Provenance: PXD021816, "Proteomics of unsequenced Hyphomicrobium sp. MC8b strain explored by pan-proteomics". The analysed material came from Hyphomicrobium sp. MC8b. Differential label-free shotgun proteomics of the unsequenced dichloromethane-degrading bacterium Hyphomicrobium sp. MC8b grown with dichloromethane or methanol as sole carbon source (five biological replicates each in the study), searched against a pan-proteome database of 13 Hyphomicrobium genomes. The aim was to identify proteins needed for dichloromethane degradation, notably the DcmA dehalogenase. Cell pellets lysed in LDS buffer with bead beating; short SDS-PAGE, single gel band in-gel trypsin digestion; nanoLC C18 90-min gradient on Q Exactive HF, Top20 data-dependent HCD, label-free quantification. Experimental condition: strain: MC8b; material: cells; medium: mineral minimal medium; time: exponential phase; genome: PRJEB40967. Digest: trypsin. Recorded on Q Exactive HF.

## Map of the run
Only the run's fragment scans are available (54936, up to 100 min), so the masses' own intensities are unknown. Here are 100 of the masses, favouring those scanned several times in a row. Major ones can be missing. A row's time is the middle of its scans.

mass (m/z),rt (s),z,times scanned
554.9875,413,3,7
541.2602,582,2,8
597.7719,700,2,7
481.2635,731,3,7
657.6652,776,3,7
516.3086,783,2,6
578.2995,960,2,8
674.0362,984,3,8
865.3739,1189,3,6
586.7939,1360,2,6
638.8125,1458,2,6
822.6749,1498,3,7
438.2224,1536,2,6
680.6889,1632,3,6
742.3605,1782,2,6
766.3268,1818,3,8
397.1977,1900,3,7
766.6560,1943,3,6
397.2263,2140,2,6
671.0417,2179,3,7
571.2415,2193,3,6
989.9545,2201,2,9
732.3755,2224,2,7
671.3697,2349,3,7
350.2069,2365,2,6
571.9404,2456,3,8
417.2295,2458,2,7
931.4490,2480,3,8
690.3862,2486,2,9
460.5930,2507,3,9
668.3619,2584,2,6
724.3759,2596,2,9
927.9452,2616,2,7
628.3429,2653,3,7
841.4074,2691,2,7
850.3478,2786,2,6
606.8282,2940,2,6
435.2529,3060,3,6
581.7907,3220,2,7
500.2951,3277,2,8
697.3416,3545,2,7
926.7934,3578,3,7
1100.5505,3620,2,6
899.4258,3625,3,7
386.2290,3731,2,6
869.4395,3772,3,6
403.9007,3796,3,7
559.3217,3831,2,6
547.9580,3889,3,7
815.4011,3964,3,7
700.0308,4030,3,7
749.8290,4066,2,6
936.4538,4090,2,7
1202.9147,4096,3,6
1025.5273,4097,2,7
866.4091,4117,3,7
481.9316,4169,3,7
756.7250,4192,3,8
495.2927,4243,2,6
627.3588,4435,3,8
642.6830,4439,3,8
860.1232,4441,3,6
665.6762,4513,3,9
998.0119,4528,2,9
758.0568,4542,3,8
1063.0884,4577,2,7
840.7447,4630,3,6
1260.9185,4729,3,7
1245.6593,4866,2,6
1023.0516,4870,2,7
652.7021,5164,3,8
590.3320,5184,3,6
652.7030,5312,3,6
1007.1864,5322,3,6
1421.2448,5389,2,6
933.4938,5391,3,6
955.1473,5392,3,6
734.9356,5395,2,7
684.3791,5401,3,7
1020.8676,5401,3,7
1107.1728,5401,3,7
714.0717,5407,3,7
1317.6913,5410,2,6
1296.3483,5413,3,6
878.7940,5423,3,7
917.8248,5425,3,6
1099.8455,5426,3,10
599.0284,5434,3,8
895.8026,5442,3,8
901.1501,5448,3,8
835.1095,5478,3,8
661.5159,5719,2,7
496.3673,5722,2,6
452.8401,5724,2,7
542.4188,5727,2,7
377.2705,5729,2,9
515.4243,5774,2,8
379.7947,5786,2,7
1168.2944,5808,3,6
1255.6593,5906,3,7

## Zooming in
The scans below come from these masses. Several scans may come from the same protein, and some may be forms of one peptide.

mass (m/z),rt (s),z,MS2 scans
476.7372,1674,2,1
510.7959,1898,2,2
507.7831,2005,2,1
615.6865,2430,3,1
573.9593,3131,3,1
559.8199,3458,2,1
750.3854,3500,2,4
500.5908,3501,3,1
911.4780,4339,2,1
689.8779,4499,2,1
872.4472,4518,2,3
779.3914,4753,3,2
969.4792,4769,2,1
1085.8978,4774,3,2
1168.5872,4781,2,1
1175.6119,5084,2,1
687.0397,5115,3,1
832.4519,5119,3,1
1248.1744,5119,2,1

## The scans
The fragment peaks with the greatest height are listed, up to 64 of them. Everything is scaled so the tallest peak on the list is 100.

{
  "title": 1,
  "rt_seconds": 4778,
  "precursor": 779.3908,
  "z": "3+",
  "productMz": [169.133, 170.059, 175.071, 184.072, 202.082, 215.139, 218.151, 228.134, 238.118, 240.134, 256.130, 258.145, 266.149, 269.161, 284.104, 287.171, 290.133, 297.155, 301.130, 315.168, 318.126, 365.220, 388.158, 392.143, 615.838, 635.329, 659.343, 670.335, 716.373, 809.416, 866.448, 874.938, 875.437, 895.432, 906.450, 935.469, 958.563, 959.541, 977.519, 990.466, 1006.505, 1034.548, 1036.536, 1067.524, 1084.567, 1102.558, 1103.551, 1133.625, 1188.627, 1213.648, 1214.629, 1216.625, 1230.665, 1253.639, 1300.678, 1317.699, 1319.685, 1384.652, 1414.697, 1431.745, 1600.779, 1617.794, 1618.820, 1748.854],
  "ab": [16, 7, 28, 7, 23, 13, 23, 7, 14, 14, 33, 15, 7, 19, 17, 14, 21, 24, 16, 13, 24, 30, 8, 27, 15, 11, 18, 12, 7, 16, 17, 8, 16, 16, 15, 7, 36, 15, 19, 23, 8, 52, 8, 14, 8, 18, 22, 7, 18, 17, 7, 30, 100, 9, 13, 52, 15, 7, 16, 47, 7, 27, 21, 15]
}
Fragment ions:
1230.665	y11
1317.699	y12
1034.548	y9
1431.745	y13
256.130	b3-18
365.220	y3
175.071	b2
1617.794	y14
318.126	internal MW
218.151	y2
202.082	internal NS
290.133	internal MW-28
977.519	y8
659.343	y12^2
1213.648	y11-17
301.130	internal WN
875.437	y15^2 M+1
1414.697	y13-17
809.416	y14^2
615.838	y11^2
258.145	internal GSL
1748.854	y15
240.134	internal GSL-18
1300.678	y12-17
315.168	internal GGSL
874.938	y15^2
716.373	y13^2
184.072	internal NS-18
1600.779	y14-17
1133.625	y10
Proposed sequence: SSVGGSLMWNSPVGPLRMDFAK, probability 99%
Protein: Outer membrane protein assembly factor BamA (bamA, A0A1I7NFZ1, Hyphomicrobium facile)

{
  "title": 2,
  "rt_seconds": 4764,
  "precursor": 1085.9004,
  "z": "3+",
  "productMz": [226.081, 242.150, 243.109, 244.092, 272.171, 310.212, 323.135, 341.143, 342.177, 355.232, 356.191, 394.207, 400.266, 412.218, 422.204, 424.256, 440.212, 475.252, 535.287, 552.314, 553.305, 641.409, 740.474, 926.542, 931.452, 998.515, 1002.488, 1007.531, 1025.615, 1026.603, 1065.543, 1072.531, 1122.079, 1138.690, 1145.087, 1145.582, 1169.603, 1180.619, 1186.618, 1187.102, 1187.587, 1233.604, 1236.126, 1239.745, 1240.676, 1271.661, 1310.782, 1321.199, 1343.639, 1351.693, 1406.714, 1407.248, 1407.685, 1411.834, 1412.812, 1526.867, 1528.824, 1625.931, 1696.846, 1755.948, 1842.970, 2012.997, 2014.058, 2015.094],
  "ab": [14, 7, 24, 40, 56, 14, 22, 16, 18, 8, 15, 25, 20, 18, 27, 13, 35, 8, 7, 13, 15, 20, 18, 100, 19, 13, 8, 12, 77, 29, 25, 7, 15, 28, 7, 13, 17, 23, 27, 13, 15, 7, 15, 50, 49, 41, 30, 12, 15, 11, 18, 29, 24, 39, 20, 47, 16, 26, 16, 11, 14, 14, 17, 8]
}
Fragment ions:
926.542	y8
272.171	y2
244.092	b2
440.212	b4
422.204	b4-18
323.135	b3-18
641.409	y5
400.266	y3
740.474	y6
342.177	internal NQV
412.218	a4
1528.824	y14
341.143	b3
356.191	internal INQ
553.305	b5
310.212	internal PVI
226.081	b2-18
424.256	internal NPVI
552.314	internal PVINQ
1072.531	y20^2
535.287	b5-18
Proposed sequence: ENPVINQVAFEGNSEVDTATLTGEVQLKPR, probability 90%
Protein: Outer membrane protein assembly factor BamA (bamA, A0A1I7NFZ1, Hyphomicrobium facile)

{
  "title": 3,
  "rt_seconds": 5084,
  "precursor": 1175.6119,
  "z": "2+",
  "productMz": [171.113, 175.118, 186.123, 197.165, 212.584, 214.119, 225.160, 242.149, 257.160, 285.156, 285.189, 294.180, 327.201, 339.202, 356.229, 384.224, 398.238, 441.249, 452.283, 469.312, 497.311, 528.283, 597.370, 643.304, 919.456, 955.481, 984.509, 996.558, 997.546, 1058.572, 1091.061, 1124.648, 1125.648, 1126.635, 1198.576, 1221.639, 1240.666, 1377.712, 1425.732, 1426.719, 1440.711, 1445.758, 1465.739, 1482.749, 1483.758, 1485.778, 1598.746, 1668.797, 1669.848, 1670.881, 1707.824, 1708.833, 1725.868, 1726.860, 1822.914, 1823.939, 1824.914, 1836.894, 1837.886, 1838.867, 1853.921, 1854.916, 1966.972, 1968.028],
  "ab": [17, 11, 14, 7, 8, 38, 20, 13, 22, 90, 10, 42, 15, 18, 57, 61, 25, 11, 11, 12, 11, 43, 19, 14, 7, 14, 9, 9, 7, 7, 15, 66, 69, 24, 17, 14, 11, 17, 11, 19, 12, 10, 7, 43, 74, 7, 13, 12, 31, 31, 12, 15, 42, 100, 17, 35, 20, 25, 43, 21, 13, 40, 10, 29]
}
Fragment ions:
285.156	internal VQG
1483.758	y13 M+1
1125.648	y9 M+1
1124.648	y9
384.224	internal GVVQ
528.283	y4
1482.749	y13
1837.886	y16-17 M+1
294.180	y2
1725.868	y15
214.119	internal GGV
398.238	b5
1836.894	y16-17
1822.914	b18
1708.833	y15-17
327.201	internal VVQ
1221.639	y10-18
643.304	y5
242.149	b3
1853.921	y16
1707.824	y15-18
469.312	a6
497.311	b6
1425.732	y12
1465.739	y13-17
Proposed sequence: AIGGVVQGWGGEDVRLLDAYFK, probability 90%
Protein: Outer membrane protein assembly factor BamA (bamA, A0A1I7NFZ1, Hyphomicrobium facile)

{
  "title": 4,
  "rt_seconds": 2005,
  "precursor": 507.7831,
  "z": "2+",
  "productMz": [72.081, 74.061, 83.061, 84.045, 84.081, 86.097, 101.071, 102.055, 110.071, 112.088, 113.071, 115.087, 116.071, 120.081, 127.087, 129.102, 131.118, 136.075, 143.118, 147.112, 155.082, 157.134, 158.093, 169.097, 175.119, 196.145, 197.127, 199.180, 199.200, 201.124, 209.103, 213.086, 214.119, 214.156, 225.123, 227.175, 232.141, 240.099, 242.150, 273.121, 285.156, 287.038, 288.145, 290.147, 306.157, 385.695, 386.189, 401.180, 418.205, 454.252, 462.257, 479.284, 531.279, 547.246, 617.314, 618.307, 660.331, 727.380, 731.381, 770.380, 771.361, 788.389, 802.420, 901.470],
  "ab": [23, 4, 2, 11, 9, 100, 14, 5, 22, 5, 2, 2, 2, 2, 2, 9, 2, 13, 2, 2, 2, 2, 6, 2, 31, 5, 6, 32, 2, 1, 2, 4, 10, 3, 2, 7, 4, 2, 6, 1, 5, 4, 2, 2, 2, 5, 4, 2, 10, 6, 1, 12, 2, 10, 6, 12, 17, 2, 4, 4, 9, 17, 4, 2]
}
Fragment ions:
86.097	immonium L/I
199.180	a2
175.119	y1
660.331	y5
788.389	y6
101.071	immonium Q
84.045	immonium E-18
418.205	y3
547.246	y4
771.361	y6-17
227.175	b2
242.150	internal IQ
158.093	y1-17
102.055	immonium E
112.088	immonium R-17
385.695	y6-18^2
770.380	y6-18
386.189	y6-17^2
214.156	internal IQ-28
290.147	y2
401.180	y3-17
901.470	y7
273.121	y2-17
Proposed sequence: IIQLEQDR, probability 99%
Protein: Outer membrane protein assembly factor BamA (bamA, A0A1I7NFZ1, Hyphomicrobium facile)

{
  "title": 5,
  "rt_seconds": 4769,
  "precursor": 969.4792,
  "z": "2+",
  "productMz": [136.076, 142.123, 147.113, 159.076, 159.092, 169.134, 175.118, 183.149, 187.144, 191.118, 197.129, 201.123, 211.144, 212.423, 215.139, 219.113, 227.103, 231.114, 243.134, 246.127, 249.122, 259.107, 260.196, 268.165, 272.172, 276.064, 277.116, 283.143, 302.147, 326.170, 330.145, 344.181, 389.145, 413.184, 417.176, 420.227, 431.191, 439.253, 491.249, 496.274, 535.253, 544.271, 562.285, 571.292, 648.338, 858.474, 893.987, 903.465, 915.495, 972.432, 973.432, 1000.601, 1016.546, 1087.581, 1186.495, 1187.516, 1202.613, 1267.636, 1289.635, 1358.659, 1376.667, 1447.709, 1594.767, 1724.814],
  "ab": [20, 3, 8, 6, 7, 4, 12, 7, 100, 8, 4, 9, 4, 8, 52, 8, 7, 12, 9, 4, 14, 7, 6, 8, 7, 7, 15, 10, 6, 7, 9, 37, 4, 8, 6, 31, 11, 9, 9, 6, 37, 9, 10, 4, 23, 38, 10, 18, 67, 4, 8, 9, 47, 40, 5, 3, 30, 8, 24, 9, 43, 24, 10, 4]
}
Fragment ions:
915.495	y8
1016.546	y9
1376.667	y13
1087.581	y10
858.474	y7
344.181	b3
535.253	y4
420.227	y3
1202.613	y11
1289.635	y12
1447.709	y14
648.338	y5
562.285	b5
1594.767	y15
544.271	b5-18
439.253	internal PLLD
1358.659	y13-18
491.249	b4
201.123	b2
191.118	internal FA-28
219.113	internal FA
268.165	internal GPL
147.113	y1
326.170	b3-18
276.064	internal DC(cam)
183.149	internal PL-28
260.196	y2
159.076	internal AS
389.145	internal LDC(cam)
211.144	internal PL
Proposed sequence: SIE(me)FASSDATGPLLDC(cam)LK, probability 55%; another sequence or form, probability 45%
Protein: MgtE intracellular N domain-containing protein (SAMN04488557_2899, A0A1I7NQG9, Hyphomicrobium facile), if the peptide is right

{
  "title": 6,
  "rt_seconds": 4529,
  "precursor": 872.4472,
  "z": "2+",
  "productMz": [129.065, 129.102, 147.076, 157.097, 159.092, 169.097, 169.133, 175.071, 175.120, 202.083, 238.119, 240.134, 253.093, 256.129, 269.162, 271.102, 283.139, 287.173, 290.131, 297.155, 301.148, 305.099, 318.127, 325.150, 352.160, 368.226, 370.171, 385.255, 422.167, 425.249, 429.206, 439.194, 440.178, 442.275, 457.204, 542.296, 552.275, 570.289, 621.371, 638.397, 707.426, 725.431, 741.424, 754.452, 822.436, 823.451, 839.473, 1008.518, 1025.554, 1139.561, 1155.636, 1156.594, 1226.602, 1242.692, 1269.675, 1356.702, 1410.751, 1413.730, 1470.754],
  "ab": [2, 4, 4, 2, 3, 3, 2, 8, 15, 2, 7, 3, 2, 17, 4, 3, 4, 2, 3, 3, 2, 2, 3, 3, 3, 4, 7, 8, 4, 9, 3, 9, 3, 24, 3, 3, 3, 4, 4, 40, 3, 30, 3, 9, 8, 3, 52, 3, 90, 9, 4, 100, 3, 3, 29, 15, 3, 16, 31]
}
Relative to scan 1, this peptide measures about 592.27 Da lighter. Shared peaks include that scan's b2. Moved by the same mass: scan 1's y8 to 385.255 (y3 here), y9 to 442.275 (y4 here), y11 to 638.397 (y6 here), y12 to 725.431 (y7 here), y13 to 839.473 (y8 here).
Fragment ions:
1156.594	y10
1025.554	y9
839.473	y8
638.397	y6
1470.754	y14
725.431	y7
1269.675	y11
442.275	y4
256.129	b3-18
1413.730	y13
1356.702	y12
175.120	y1
425.249	y4-17
1139.561	y10-17
385.255	y3
175.071	b2
370.171	b5-18
368.226	y3-17
621.371	y6-17
129.102	internal VG-28
147.076	a2
570.289	b7-18
1008.518	y9-17
457.204	b6-18
159.092	immonium W
707.426	y7-18
290.131	internal MW-28
318.127	internal MW
202.083	internal NS
301.148	internal SVGG
157.097	internal VG
Proposed sequence: SSVGGSLMWNSPVGPLR, probability 99%
Protein: Outer membrane protein assembly factor BamA (bamA, A0A1I7NFZ1, Hyphomicrobium facile)

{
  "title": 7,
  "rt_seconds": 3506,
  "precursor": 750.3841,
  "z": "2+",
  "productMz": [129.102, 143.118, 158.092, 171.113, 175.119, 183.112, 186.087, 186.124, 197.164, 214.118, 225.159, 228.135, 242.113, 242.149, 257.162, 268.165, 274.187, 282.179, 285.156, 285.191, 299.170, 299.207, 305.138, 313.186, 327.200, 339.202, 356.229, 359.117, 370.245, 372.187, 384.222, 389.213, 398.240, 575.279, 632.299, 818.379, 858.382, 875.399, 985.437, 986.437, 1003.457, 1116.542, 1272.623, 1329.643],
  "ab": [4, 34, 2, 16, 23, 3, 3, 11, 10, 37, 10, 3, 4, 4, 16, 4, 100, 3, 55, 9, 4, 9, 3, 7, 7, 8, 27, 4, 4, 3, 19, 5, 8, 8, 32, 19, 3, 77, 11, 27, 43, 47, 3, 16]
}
Relative to scan 3, this peptide measures about 850.46 Da lighter. Shared peaks include scan 3's b3 and b5. Moved by the same mass: that scan's y9 to 274.187 (y2 here), y12 to 575.279 (y5 here), y13 to 632.299 (y6 here), y15 to 875.399 (y8 here), y16 to 1003.457 (y9 here).
Fragment ions:
274.187	y2
875.399	y8
285.156	internal VQG
1003.457	y9
214.118	internal GGV
143.118	internal IG-28
632.299	y6
986.437	y9-17
175.119	y1
818.379	y7
384.222	internal GVVQ
171.113	internal IG
257.162	y2-17
398.240	b5
575.279	y5
313.186	internal GGVV
327.200	internal VVQ
389.213	y3
242.149	b3
370.245	a5
299.170	b4
359.117	internal GGED
186.087	internal QG
228.135	internal VQ
372.187	y3-17
158.092	y1-17
Proposed sequence: AIGGVVQGWGGEDVR, probability 99%
Protein: Outer membrane protein assembly factor BamA (bamA, A0A1I7NFZ1, Hyphomicrobium facile)

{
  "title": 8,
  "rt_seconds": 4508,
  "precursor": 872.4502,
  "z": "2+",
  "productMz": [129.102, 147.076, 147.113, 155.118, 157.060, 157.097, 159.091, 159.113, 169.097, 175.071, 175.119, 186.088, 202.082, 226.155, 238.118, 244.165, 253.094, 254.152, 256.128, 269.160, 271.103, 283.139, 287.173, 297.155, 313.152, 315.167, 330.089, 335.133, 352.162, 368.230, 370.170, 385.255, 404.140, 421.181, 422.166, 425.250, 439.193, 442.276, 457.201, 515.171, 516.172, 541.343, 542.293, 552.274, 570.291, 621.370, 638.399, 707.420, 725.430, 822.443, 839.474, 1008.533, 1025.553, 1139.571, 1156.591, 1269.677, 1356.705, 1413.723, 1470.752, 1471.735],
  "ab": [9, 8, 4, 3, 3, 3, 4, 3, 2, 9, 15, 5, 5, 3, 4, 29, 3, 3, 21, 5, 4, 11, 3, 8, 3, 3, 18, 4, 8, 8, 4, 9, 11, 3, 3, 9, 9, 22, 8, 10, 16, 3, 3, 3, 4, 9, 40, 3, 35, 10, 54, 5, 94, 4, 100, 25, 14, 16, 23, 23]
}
The same precursor as scan 6 and at about the same time. Shared peaks include that scan's y7, y8, y9, y10, y11, y12, y13 and y14.
Fragment ions:
1156.591	y10
1025.553	y9
839.474	y8
638.399	y6
725.430	y7
1269.677	y11
1470.752	y14
442.276	y4
256.128	b3-18
1413.723	y13
175.119	y1
1356.705	y12
822.443	y8-17
425.250	y4-17
129.102	internal VG-28
385.255	y3
175.071	b2
621.370	y6-17
147.076	a2
457.201	b6-18
368.230	y3-17
1008.533	y9-17
202.082	internal NS
370.170	b5-18
159.091	immonium W
570.291	b7-18
1139.571	y10-17
313.152	b4-18
707.420	y7-18
157.097	internal VG
315.167	internal GGSL
157.060	b2-18
541.343	y5
Proposed sequence: SSVGGSLMWNSPVGPLR, probability 99%
Protein: Outer membrane protein assembly factor BamA (bamA, A0A1I7NFZ1, Hyphomicrobium facile)

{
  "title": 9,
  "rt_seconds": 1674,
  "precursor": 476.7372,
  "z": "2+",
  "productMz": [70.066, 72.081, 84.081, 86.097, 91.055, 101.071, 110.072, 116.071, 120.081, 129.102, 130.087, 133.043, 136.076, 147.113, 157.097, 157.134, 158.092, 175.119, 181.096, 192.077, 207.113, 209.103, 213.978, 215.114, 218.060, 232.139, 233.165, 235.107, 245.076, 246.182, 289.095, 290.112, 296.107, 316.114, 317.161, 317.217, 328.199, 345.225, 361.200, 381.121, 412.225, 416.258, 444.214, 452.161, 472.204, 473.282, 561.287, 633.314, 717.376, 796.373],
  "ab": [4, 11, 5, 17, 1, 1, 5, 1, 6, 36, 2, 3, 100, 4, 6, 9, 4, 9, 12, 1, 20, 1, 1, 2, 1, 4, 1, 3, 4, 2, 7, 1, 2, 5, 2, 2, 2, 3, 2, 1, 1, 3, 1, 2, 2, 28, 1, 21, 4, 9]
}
Fragment ions:
136.076	immonium Y
129.102	a2
473.282	y5
633.314	y6
86.097	immonium L/I
72.081	immonium V
796.373	y7
175.119	y1
289.095	internal C(cam)GA
157.097	b2
232.139	y2
158.092	y1-17
133.043	immonium C(cam)
416.258	y4
345.225	y3
452.161	internal YC(cam)GA
215.114	y2-17
328.199	y3-17
317.161	y6^2
381.121	internal YC(cam)G
218.060	internal C(cam)G
Proposed sequence: GVYC(cam)GAIGR, probability 99%
Protein: Probable branched-chain-amino-acid aminotransferase (HYPDE_38178, N0BAM0, Hyphomicrobium denitrificans)

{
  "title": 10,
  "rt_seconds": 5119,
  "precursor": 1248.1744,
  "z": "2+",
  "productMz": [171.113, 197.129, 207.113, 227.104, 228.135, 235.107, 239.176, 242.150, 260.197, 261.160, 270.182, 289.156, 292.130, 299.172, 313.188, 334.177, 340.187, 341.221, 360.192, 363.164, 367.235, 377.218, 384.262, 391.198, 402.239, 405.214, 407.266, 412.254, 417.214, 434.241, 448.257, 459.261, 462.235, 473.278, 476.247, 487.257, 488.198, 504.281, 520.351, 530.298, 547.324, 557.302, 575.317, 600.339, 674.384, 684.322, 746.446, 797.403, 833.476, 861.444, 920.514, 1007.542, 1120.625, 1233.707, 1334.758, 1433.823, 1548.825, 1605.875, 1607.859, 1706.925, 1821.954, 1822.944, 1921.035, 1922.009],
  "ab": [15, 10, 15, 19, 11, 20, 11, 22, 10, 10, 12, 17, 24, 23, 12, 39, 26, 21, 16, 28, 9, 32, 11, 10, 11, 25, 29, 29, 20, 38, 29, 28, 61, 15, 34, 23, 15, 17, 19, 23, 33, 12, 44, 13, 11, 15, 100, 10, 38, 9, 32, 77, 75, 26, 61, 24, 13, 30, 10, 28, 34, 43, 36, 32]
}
Fragment ions: none
Proposed sequence: unidentified

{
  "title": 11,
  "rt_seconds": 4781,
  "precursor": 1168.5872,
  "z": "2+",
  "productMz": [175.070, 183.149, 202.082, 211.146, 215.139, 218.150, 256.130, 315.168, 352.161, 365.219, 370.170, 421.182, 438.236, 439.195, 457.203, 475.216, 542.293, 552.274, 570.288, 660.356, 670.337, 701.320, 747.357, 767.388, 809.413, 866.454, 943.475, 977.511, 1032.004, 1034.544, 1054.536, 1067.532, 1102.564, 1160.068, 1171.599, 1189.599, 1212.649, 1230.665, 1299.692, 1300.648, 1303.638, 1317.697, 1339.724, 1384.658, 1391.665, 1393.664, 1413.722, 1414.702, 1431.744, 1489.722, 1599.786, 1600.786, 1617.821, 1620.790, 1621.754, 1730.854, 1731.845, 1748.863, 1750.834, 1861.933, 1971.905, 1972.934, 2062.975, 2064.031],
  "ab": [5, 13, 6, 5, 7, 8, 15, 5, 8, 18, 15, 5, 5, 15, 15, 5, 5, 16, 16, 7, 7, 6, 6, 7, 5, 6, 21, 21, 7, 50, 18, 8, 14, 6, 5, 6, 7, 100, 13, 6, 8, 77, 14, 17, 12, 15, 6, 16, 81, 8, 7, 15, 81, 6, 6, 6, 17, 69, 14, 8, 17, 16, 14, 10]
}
The same neutral mass as scan 1, in a different charge state and at about the same time. The peaks in common include scan 1's y8, y9, y11, y12, y13, y14, y14^2 and y15.
Fragment ions:
1230.665	y11
1617.821	y14
1431.744	y13
1317.697	y12
1748.863	y15
1034.544	y9
977.511	y8
365.219	y3
1731.845	y15-17
1414.702	y13-17
570.288	b7-18
256.130	b3-18
457.203	b6-18
370.170	b5-18
1600.786	y14-17
1299.692	y12-18
183.149	internal PL-28
218.150	y2
1861.933	y16
1599.786	y14-18
767.388	y6
1212.649	y11-18
1032.004	y19^2
1730.854	y15-18
202.082	internal NS
1413.722	y13-18
1160.068	parent-17^2
701.320	b8-18
315.168	internal GGSL
475.216	b6
809.413	y14^2
211.146	internal PL
175.070	b2
Proposed sequence: SSVGGSLMWNSPVGPLRMDFAK, probability 90%
Protein: Outer membrane protein assembly factor BamA (bamA, A0A1I7NFZ1, Hyphomicrobium facile)

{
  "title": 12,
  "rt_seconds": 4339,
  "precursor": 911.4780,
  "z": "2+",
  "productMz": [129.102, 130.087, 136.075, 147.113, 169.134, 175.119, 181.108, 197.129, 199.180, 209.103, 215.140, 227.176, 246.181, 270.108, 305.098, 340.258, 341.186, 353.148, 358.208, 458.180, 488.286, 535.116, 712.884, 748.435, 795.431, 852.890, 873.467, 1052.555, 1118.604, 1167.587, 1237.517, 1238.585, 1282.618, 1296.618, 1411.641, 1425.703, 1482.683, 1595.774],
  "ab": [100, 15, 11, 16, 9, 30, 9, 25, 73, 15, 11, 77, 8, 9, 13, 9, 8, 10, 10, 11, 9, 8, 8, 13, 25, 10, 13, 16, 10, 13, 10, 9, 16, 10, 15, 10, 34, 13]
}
Fragment ions:
129.102	y1-18
227.176	b2
199.180	a2
1482.683	y13
147.113	y1
1052.555	y9
1282.618	y11
130.087	y1-17
1411.641	y12
1167.587	y10
1595.774	y14
340.258	b3
246.181	y2
Proposed sequence: ILLAEDDDSMRGFLVK, probability 99%
Protein: Two-component system, cell cycle response regulator CpdR (SAMN04488557_0576, A0A1I7MWD1, Hyphomicrobium facile)

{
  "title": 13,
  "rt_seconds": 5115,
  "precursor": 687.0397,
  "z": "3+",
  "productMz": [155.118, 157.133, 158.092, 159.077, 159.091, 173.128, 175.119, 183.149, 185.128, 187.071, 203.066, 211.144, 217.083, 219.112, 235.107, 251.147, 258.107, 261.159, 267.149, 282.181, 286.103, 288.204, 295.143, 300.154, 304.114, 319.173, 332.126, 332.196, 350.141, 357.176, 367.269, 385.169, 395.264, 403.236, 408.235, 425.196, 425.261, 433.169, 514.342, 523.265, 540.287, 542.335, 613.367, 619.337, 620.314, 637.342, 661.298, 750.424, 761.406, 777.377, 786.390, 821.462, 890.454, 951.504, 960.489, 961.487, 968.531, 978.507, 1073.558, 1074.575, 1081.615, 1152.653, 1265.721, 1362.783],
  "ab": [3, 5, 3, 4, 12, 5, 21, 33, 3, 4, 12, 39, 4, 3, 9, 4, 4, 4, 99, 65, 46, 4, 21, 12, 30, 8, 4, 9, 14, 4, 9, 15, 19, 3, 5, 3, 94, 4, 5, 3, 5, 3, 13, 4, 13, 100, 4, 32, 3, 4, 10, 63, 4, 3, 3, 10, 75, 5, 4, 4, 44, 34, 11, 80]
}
Fragment ions:
637.342	y5
267.149	a2
425.261	y3
1362.783	y12
968.531	y8
282.181	internal PLA
821.462	y7
286.103	internal SDT-18
1081.615	y9
211.144	internal PL
1152.653	y10
183.149	internal PL-28
750.424	y6
304.114	internal SDT
175.119	y1
295.143	b2
395.264	internal PLAL
620.314	y5-17
613.367	internal PLALFA
203.066	internal SD
1265.721	y11
235.107	internal FS
332.196	internal ALF
319.173	y5^2
540.287	y4
408.235	y3-17
157.133	internal LA-28
288.204	y2
1073.558	b10-18
619.337	y5-18
261.159	internal LF
217.083	internal DT
158.092	y1-17
185.128	internal LA
542.335	internal PLALF
403.236	internal ALFA
960.489	b9-18
523.265	y4-17
951.504	y8-17
219.112	internal FA
Proposed sequence: FFSDTVPLALFALPDHIR, probability 99%
Protein: UDP-N-acetylglucosamine--N-acetylmuramyl-(pentapeptide) pyrophosphoryl-undecaprenol N-acetylglucosamine transferase (murG, A0A1I7MU14, Hyphomicrobium facile)

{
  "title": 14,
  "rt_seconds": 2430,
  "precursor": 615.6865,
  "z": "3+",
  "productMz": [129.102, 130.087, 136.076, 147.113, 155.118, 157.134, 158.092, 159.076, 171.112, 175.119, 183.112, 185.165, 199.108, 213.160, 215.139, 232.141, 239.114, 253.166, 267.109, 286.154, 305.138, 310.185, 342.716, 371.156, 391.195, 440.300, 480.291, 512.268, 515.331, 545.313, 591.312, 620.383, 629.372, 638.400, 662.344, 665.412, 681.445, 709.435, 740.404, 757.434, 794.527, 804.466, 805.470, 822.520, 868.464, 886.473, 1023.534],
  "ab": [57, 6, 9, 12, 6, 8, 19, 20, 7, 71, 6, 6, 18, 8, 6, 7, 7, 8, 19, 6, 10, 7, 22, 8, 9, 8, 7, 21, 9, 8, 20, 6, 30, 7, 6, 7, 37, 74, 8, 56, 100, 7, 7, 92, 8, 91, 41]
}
Fragment ions:
794.527	a8
822.520	b8
886.473	y8
709.435	b7
175.119	y1
757.434	y7
1023.534	y9
681.445	a7
629.372	y6
512.268	y9^2
267.109	internal HE
158.092	y1-17
199.108	internal PT
515.331	y5
253.166	b2-17
868.464	y8-18
440.300	b4
213.160	internal VL
740.404	y7-17
638.400	b6
239.114	internal HE-28
480.291	b9^2
171.112	internal GI
310.185	b3-17
232.141	y2
185.165	internal VL-28
620.383	b6-18
Proposed sequence: LRGIPTAIHEQNAVLGR, probability 99%
Protein: UDP-N-acetylglucosamine--N-acetylmuramyl-(pentapeptide) pyrophosphoryl-undecaprenol N-acetylglucosamine transferase (murG, A0A1I7MU14, Hyphomicrobium facile)

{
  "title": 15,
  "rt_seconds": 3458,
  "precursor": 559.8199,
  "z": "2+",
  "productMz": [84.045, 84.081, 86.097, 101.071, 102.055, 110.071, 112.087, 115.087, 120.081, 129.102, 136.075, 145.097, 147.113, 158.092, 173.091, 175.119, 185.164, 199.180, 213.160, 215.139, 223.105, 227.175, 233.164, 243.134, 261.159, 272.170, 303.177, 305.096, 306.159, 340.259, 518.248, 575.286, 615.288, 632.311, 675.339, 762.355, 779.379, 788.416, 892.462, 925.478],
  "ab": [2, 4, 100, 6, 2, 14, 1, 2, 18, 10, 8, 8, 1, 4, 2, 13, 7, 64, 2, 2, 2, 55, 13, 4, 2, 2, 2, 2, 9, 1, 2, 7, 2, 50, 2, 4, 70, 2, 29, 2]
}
Fragment ions:
86.097	immonium L/I
779.379	y8
199.180	a2
227.175	b2
632.311	y7
892.462	y9
120.081	immonium F
175.119	y1
233.164	internal IF-28
575.286	y6
101.071	immonium Q
762.355	y8-17
158.092	y1-17
84.045	immonium Q-17
261.159	internal IF
303.177	y3
615.288	y7-17
340.259	b3
112.087	immonium R-17
Proposed sequence: ILIFGGSQGAR, probability 99%
Protein: UDP-N-acetylglucosamine--N-acetylmuramyl-(pentapeptide) pyrophosphoryl-undecaprenol N-acetylglucosamine transferase (murG, A0A1I7MU14, Hyphomicrobium facile)

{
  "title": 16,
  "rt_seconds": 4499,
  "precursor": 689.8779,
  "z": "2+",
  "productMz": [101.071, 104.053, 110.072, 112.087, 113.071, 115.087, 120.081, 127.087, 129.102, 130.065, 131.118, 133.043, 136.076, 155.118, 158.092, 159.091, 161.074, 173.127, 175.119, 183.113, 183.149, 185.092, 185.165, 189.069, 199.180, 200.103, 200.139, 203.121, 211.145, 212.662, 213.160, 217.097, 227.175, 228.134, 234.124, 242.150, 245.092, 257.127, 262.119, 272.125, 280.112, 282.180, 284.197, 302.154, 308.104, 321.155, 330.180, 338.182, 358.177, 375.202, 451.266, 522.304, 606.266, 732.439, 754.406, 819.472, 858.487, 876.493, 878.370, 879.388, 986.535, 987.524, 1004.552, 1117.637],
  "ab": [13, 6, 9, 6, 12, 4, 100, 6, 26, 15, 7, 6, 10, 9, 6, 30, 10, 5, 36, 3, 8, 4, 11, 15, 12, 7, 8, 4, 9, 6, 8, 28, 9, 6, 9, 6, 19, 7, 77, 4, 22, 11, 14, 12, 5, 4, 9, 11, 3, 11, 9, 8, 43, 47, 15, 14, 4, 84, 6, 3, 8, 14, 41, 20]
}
Fragment ions:
120.081	immonium F
876.493	y8
262.119	b2
732.439	y6
1004.552	y9
175.119	y1
1117.637	y10
245.092	b2-17
987.524	y9-17
819.472	y7
101.071	immonium Q
375.202	b3
282.180	internal PLA
338.182	y2
136.076	immonium Y
451.266	y3
234.124	a2
211.145	internal PL
183.149	internal PL-28
986.535	y9-18
200.139	internal NL-28
522.304	y4
242.150	internal LQ
112.087	immonium R-17
158.092	y1-17
228.134	internal NL
858.487	y8-18
321.155	y2-17
185.092	internal SP
358.177	b3-17
Proposed sequence: FNLQGSPLALYR, probability 99%
Protein: Probable branched-chain-amino-acid aminotransferase (HYPDE_38178, N0BAM0, Hyphomicrobium denitrificans)

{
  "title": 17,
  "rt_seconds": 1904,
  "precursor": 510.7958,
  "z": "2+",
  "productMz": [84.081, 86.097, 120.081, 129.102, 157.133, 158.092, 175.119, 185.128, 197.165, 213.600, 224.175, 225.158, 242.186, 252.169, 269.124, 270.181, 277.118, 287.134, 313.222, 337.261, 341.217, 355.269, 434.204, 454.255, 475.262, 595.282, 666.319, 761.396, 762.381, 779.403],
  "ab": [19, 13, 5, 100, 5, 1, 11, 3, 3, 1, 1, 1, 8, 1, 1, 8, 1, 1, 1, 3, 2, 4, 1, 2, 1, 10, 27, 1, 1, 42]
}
Fragment ions:
779.403	y7
666.319	y6
84.081	immonium K-17
86.097	immonium L/I
175.119	y1
595.282	y5
242.186	b2
157.133	internal LA-28
120.081	immonium F
355.269	b3
185.128	internal LA
337.261	b3-18
454.255	y8^2
224.175	b2-18
287.134	y2-17
762.381	y7-17
434.204	y3-17
225.158	b2-17
313.222	internal KLA
761.396	y7-18
158.092	y1-17
277.118	internal FE
Proposed sequence: LKLAGSFER, probability 99%
Protein: Outer membrane protein assembly factor BamA (bamA, A0A1I7NFZ1, Hyphomicrobium facile)

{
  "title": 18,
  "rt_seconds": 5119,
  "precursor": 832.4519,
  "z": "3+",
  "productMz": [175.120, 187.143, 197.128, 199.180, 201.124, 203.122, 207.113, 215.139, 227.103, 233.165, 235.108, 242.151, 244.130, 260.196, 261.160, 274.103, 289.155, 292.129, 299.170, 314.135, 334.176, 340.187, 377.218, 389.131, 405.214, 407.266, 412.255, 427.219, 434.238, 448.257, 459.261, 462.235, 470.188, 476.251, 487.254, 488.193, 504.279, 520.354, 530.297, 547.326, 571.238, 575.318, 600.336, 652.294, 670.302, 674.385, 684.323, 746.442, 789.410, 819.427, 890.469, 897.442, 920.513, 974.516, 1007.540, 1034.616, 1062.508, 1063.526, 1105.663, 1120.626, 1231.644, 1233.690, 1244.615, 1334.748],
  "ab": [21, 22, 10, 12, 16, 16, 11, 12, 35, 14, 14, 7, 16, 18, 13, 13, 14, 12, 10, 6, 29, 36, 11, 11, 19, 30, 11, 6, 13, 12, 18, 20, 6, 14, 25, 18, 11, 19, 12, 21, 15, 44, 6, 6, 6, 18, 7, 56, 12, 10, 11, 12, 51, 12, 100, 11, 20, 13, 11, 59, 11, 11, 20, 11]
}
Fragment ions: none
Proposed sequence: no confident match

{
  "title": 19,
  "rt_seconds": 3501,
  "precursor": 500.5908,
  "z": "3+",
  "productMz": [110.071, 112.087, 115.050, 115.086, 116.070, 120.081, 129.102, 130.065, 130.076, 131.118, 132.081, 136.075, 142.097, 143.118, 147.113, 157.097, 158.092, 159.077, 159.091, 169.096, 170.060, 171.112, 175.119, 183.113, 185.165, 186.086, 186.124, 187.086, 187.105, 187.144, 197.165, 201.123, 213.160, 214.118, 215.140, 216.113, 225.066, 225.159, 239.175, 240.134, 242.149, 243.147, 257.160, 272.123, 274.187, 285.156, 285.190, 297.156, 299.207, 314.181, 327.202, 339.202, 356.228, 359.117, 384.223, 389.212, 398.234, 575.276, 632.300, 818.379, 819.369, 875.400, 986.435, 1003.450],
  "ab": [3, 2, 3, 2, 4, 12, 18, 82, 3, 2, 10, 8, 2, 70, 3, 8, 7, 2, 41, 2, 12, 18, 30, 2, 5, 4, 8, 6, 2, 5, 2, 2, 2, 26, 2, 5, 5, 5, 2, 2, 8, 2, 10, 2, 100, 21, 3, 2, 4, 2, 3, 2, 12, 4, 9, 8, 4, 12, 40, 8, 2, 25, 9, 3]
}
Same neutral mass as scan 7, at another charge and at about the same time. Shared peaks include that scan's y1, y2, y3, y5, y6, y7, y8 and y9.
Fragment ions:
274.187	y2
143.118	internal IG-28
159.091	immonium W
632.300	y6
175.119	y1
214.118	internal GGV
875.400	y8
285.156	internal VQG
171.112	internal IG
129.102	internal GV-28
575.276	y5
257.160	y2-17
384.223	internal GVVQ
986.435	y9-17
818.379	y7
242.149	b3
389.212	y3
157.097	internal GV
158.092	y1-17
359.117	internal GGED
186.086	internal QG
398.234	b5
1003.450	y9
327.202	internal VVQ
115.050	internal GG
112.087	immonium R-17
Proposed sequence: AIGGVVQGWGGEDVR, probability 99%
Protein: Outer membrane protein assembly factor BamA (bamA, A0A1I7NFZ1, Hyphomicrobium facile)

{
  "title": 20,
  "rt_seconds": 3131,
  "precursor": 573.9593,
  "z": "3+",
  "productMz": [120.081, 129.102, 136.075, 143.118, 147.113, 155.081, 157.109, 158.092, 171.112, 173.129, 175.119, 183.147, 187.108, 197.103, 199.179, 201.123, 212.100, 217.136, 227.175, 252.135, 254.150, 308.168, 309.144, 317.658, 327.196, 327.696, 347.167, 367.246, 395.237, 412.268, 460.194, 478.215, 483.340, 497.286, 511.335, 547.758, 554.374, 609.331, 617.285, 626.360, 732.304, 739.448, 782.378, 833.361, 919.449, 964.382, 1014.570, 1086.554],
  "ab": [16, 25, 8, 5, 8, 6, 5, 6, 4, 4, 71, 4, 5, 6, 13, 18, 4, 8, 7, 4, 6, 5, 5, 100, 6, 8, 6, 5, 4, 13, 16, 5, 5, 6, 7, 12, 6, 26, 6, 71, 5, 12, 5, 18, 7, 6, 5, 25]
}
Fragment ions: none
Proposed sequence: unidentified

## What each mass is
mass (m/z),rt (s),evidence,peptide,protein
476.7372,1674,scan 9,GVYC(cam)GAIGR,Probable branched-chain-amino-acid aminotransferase (N0BAM0)
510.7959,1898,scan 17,LKLAGSFER,bamA
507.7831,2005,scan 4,IIQLEQDR,bamA
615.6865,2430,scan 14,LRGIPTAIHEQNAVLGR,murG
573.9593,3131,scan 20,unknown,-
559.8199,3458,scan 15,ILIFGGSQGAR,murG
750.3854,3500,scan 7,AIGGVVQGWGGEDVR,bamA
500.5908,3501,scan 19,AIGGVVQGWGGEDVR,bamA
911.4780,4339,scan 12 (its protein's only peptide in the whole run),ILLAEDDDSMRGFLVK,"Two-component system, cell cycle response regulator CpdR (A0A1I7MWD1) (rests on one peptide)"
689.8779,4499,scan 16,FNLQGSPLALYR,Probable branched-chain-amino-acid aminotransferase (N0BAM0)
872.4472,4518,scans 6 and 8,SSVGGSLMWNSPVGPLR,bamA
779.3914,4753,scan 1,SSVGGSLMWNSPVGPLRMDFAK,bamA
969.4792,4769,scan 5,SIE(me)FASSDATGPLLDC(cam)LK (uncertain),"MgtE intracellular N domain-containing protein (A0A1I7NQG9), if the peptide is right"
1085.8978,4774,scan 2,ENPVINQVAFEGNSEVDTATLTGEVQLKPR,bamA
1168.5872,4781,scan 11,SSVGGSLMWNSPVGPLRMDFAK,bamA
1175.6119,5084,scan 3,AIGGVVQGWGGEDVRLLDAYFK,bamA
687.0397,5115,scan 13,FFSDTVPLALFALPDHIR,murG
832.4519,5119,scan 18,unknown,-
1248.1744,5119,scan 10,unknown,-

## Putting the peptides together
- Scans 1, 2, 3, 4, 6, 7, 8, 11, 17 and 19: 7 peptides of Outer membrane protein assembly factor BamA (bamA, A0A1I7NFZ1, Hyphomicrobium facile). These scans cover residues 106-135, 168-175, 471-479, 644-665 and 753-774 of its 795 residues.
- Scans 9 and 16: 2 peptides of Probable branched-chain-amino-acid aminotransferase (HYPDE_38178, N0BAM0, Hyphomicrobium denitrificans). These scans cover residues 180-191 and 348-356 of its 633 residues.
- Scans 13, 14 and 15: 3 peptides of UDP-N-acetylglucosamine--N-acetylmuramyl-(pentapeptide) pyrophosphoryl-undecaprenol N-acetylglucosamine transferase (murG, A0A1I7MU14, Hyphomicrobium facile). These scans cover residues 114-130 and 190-218 of its 375 residues.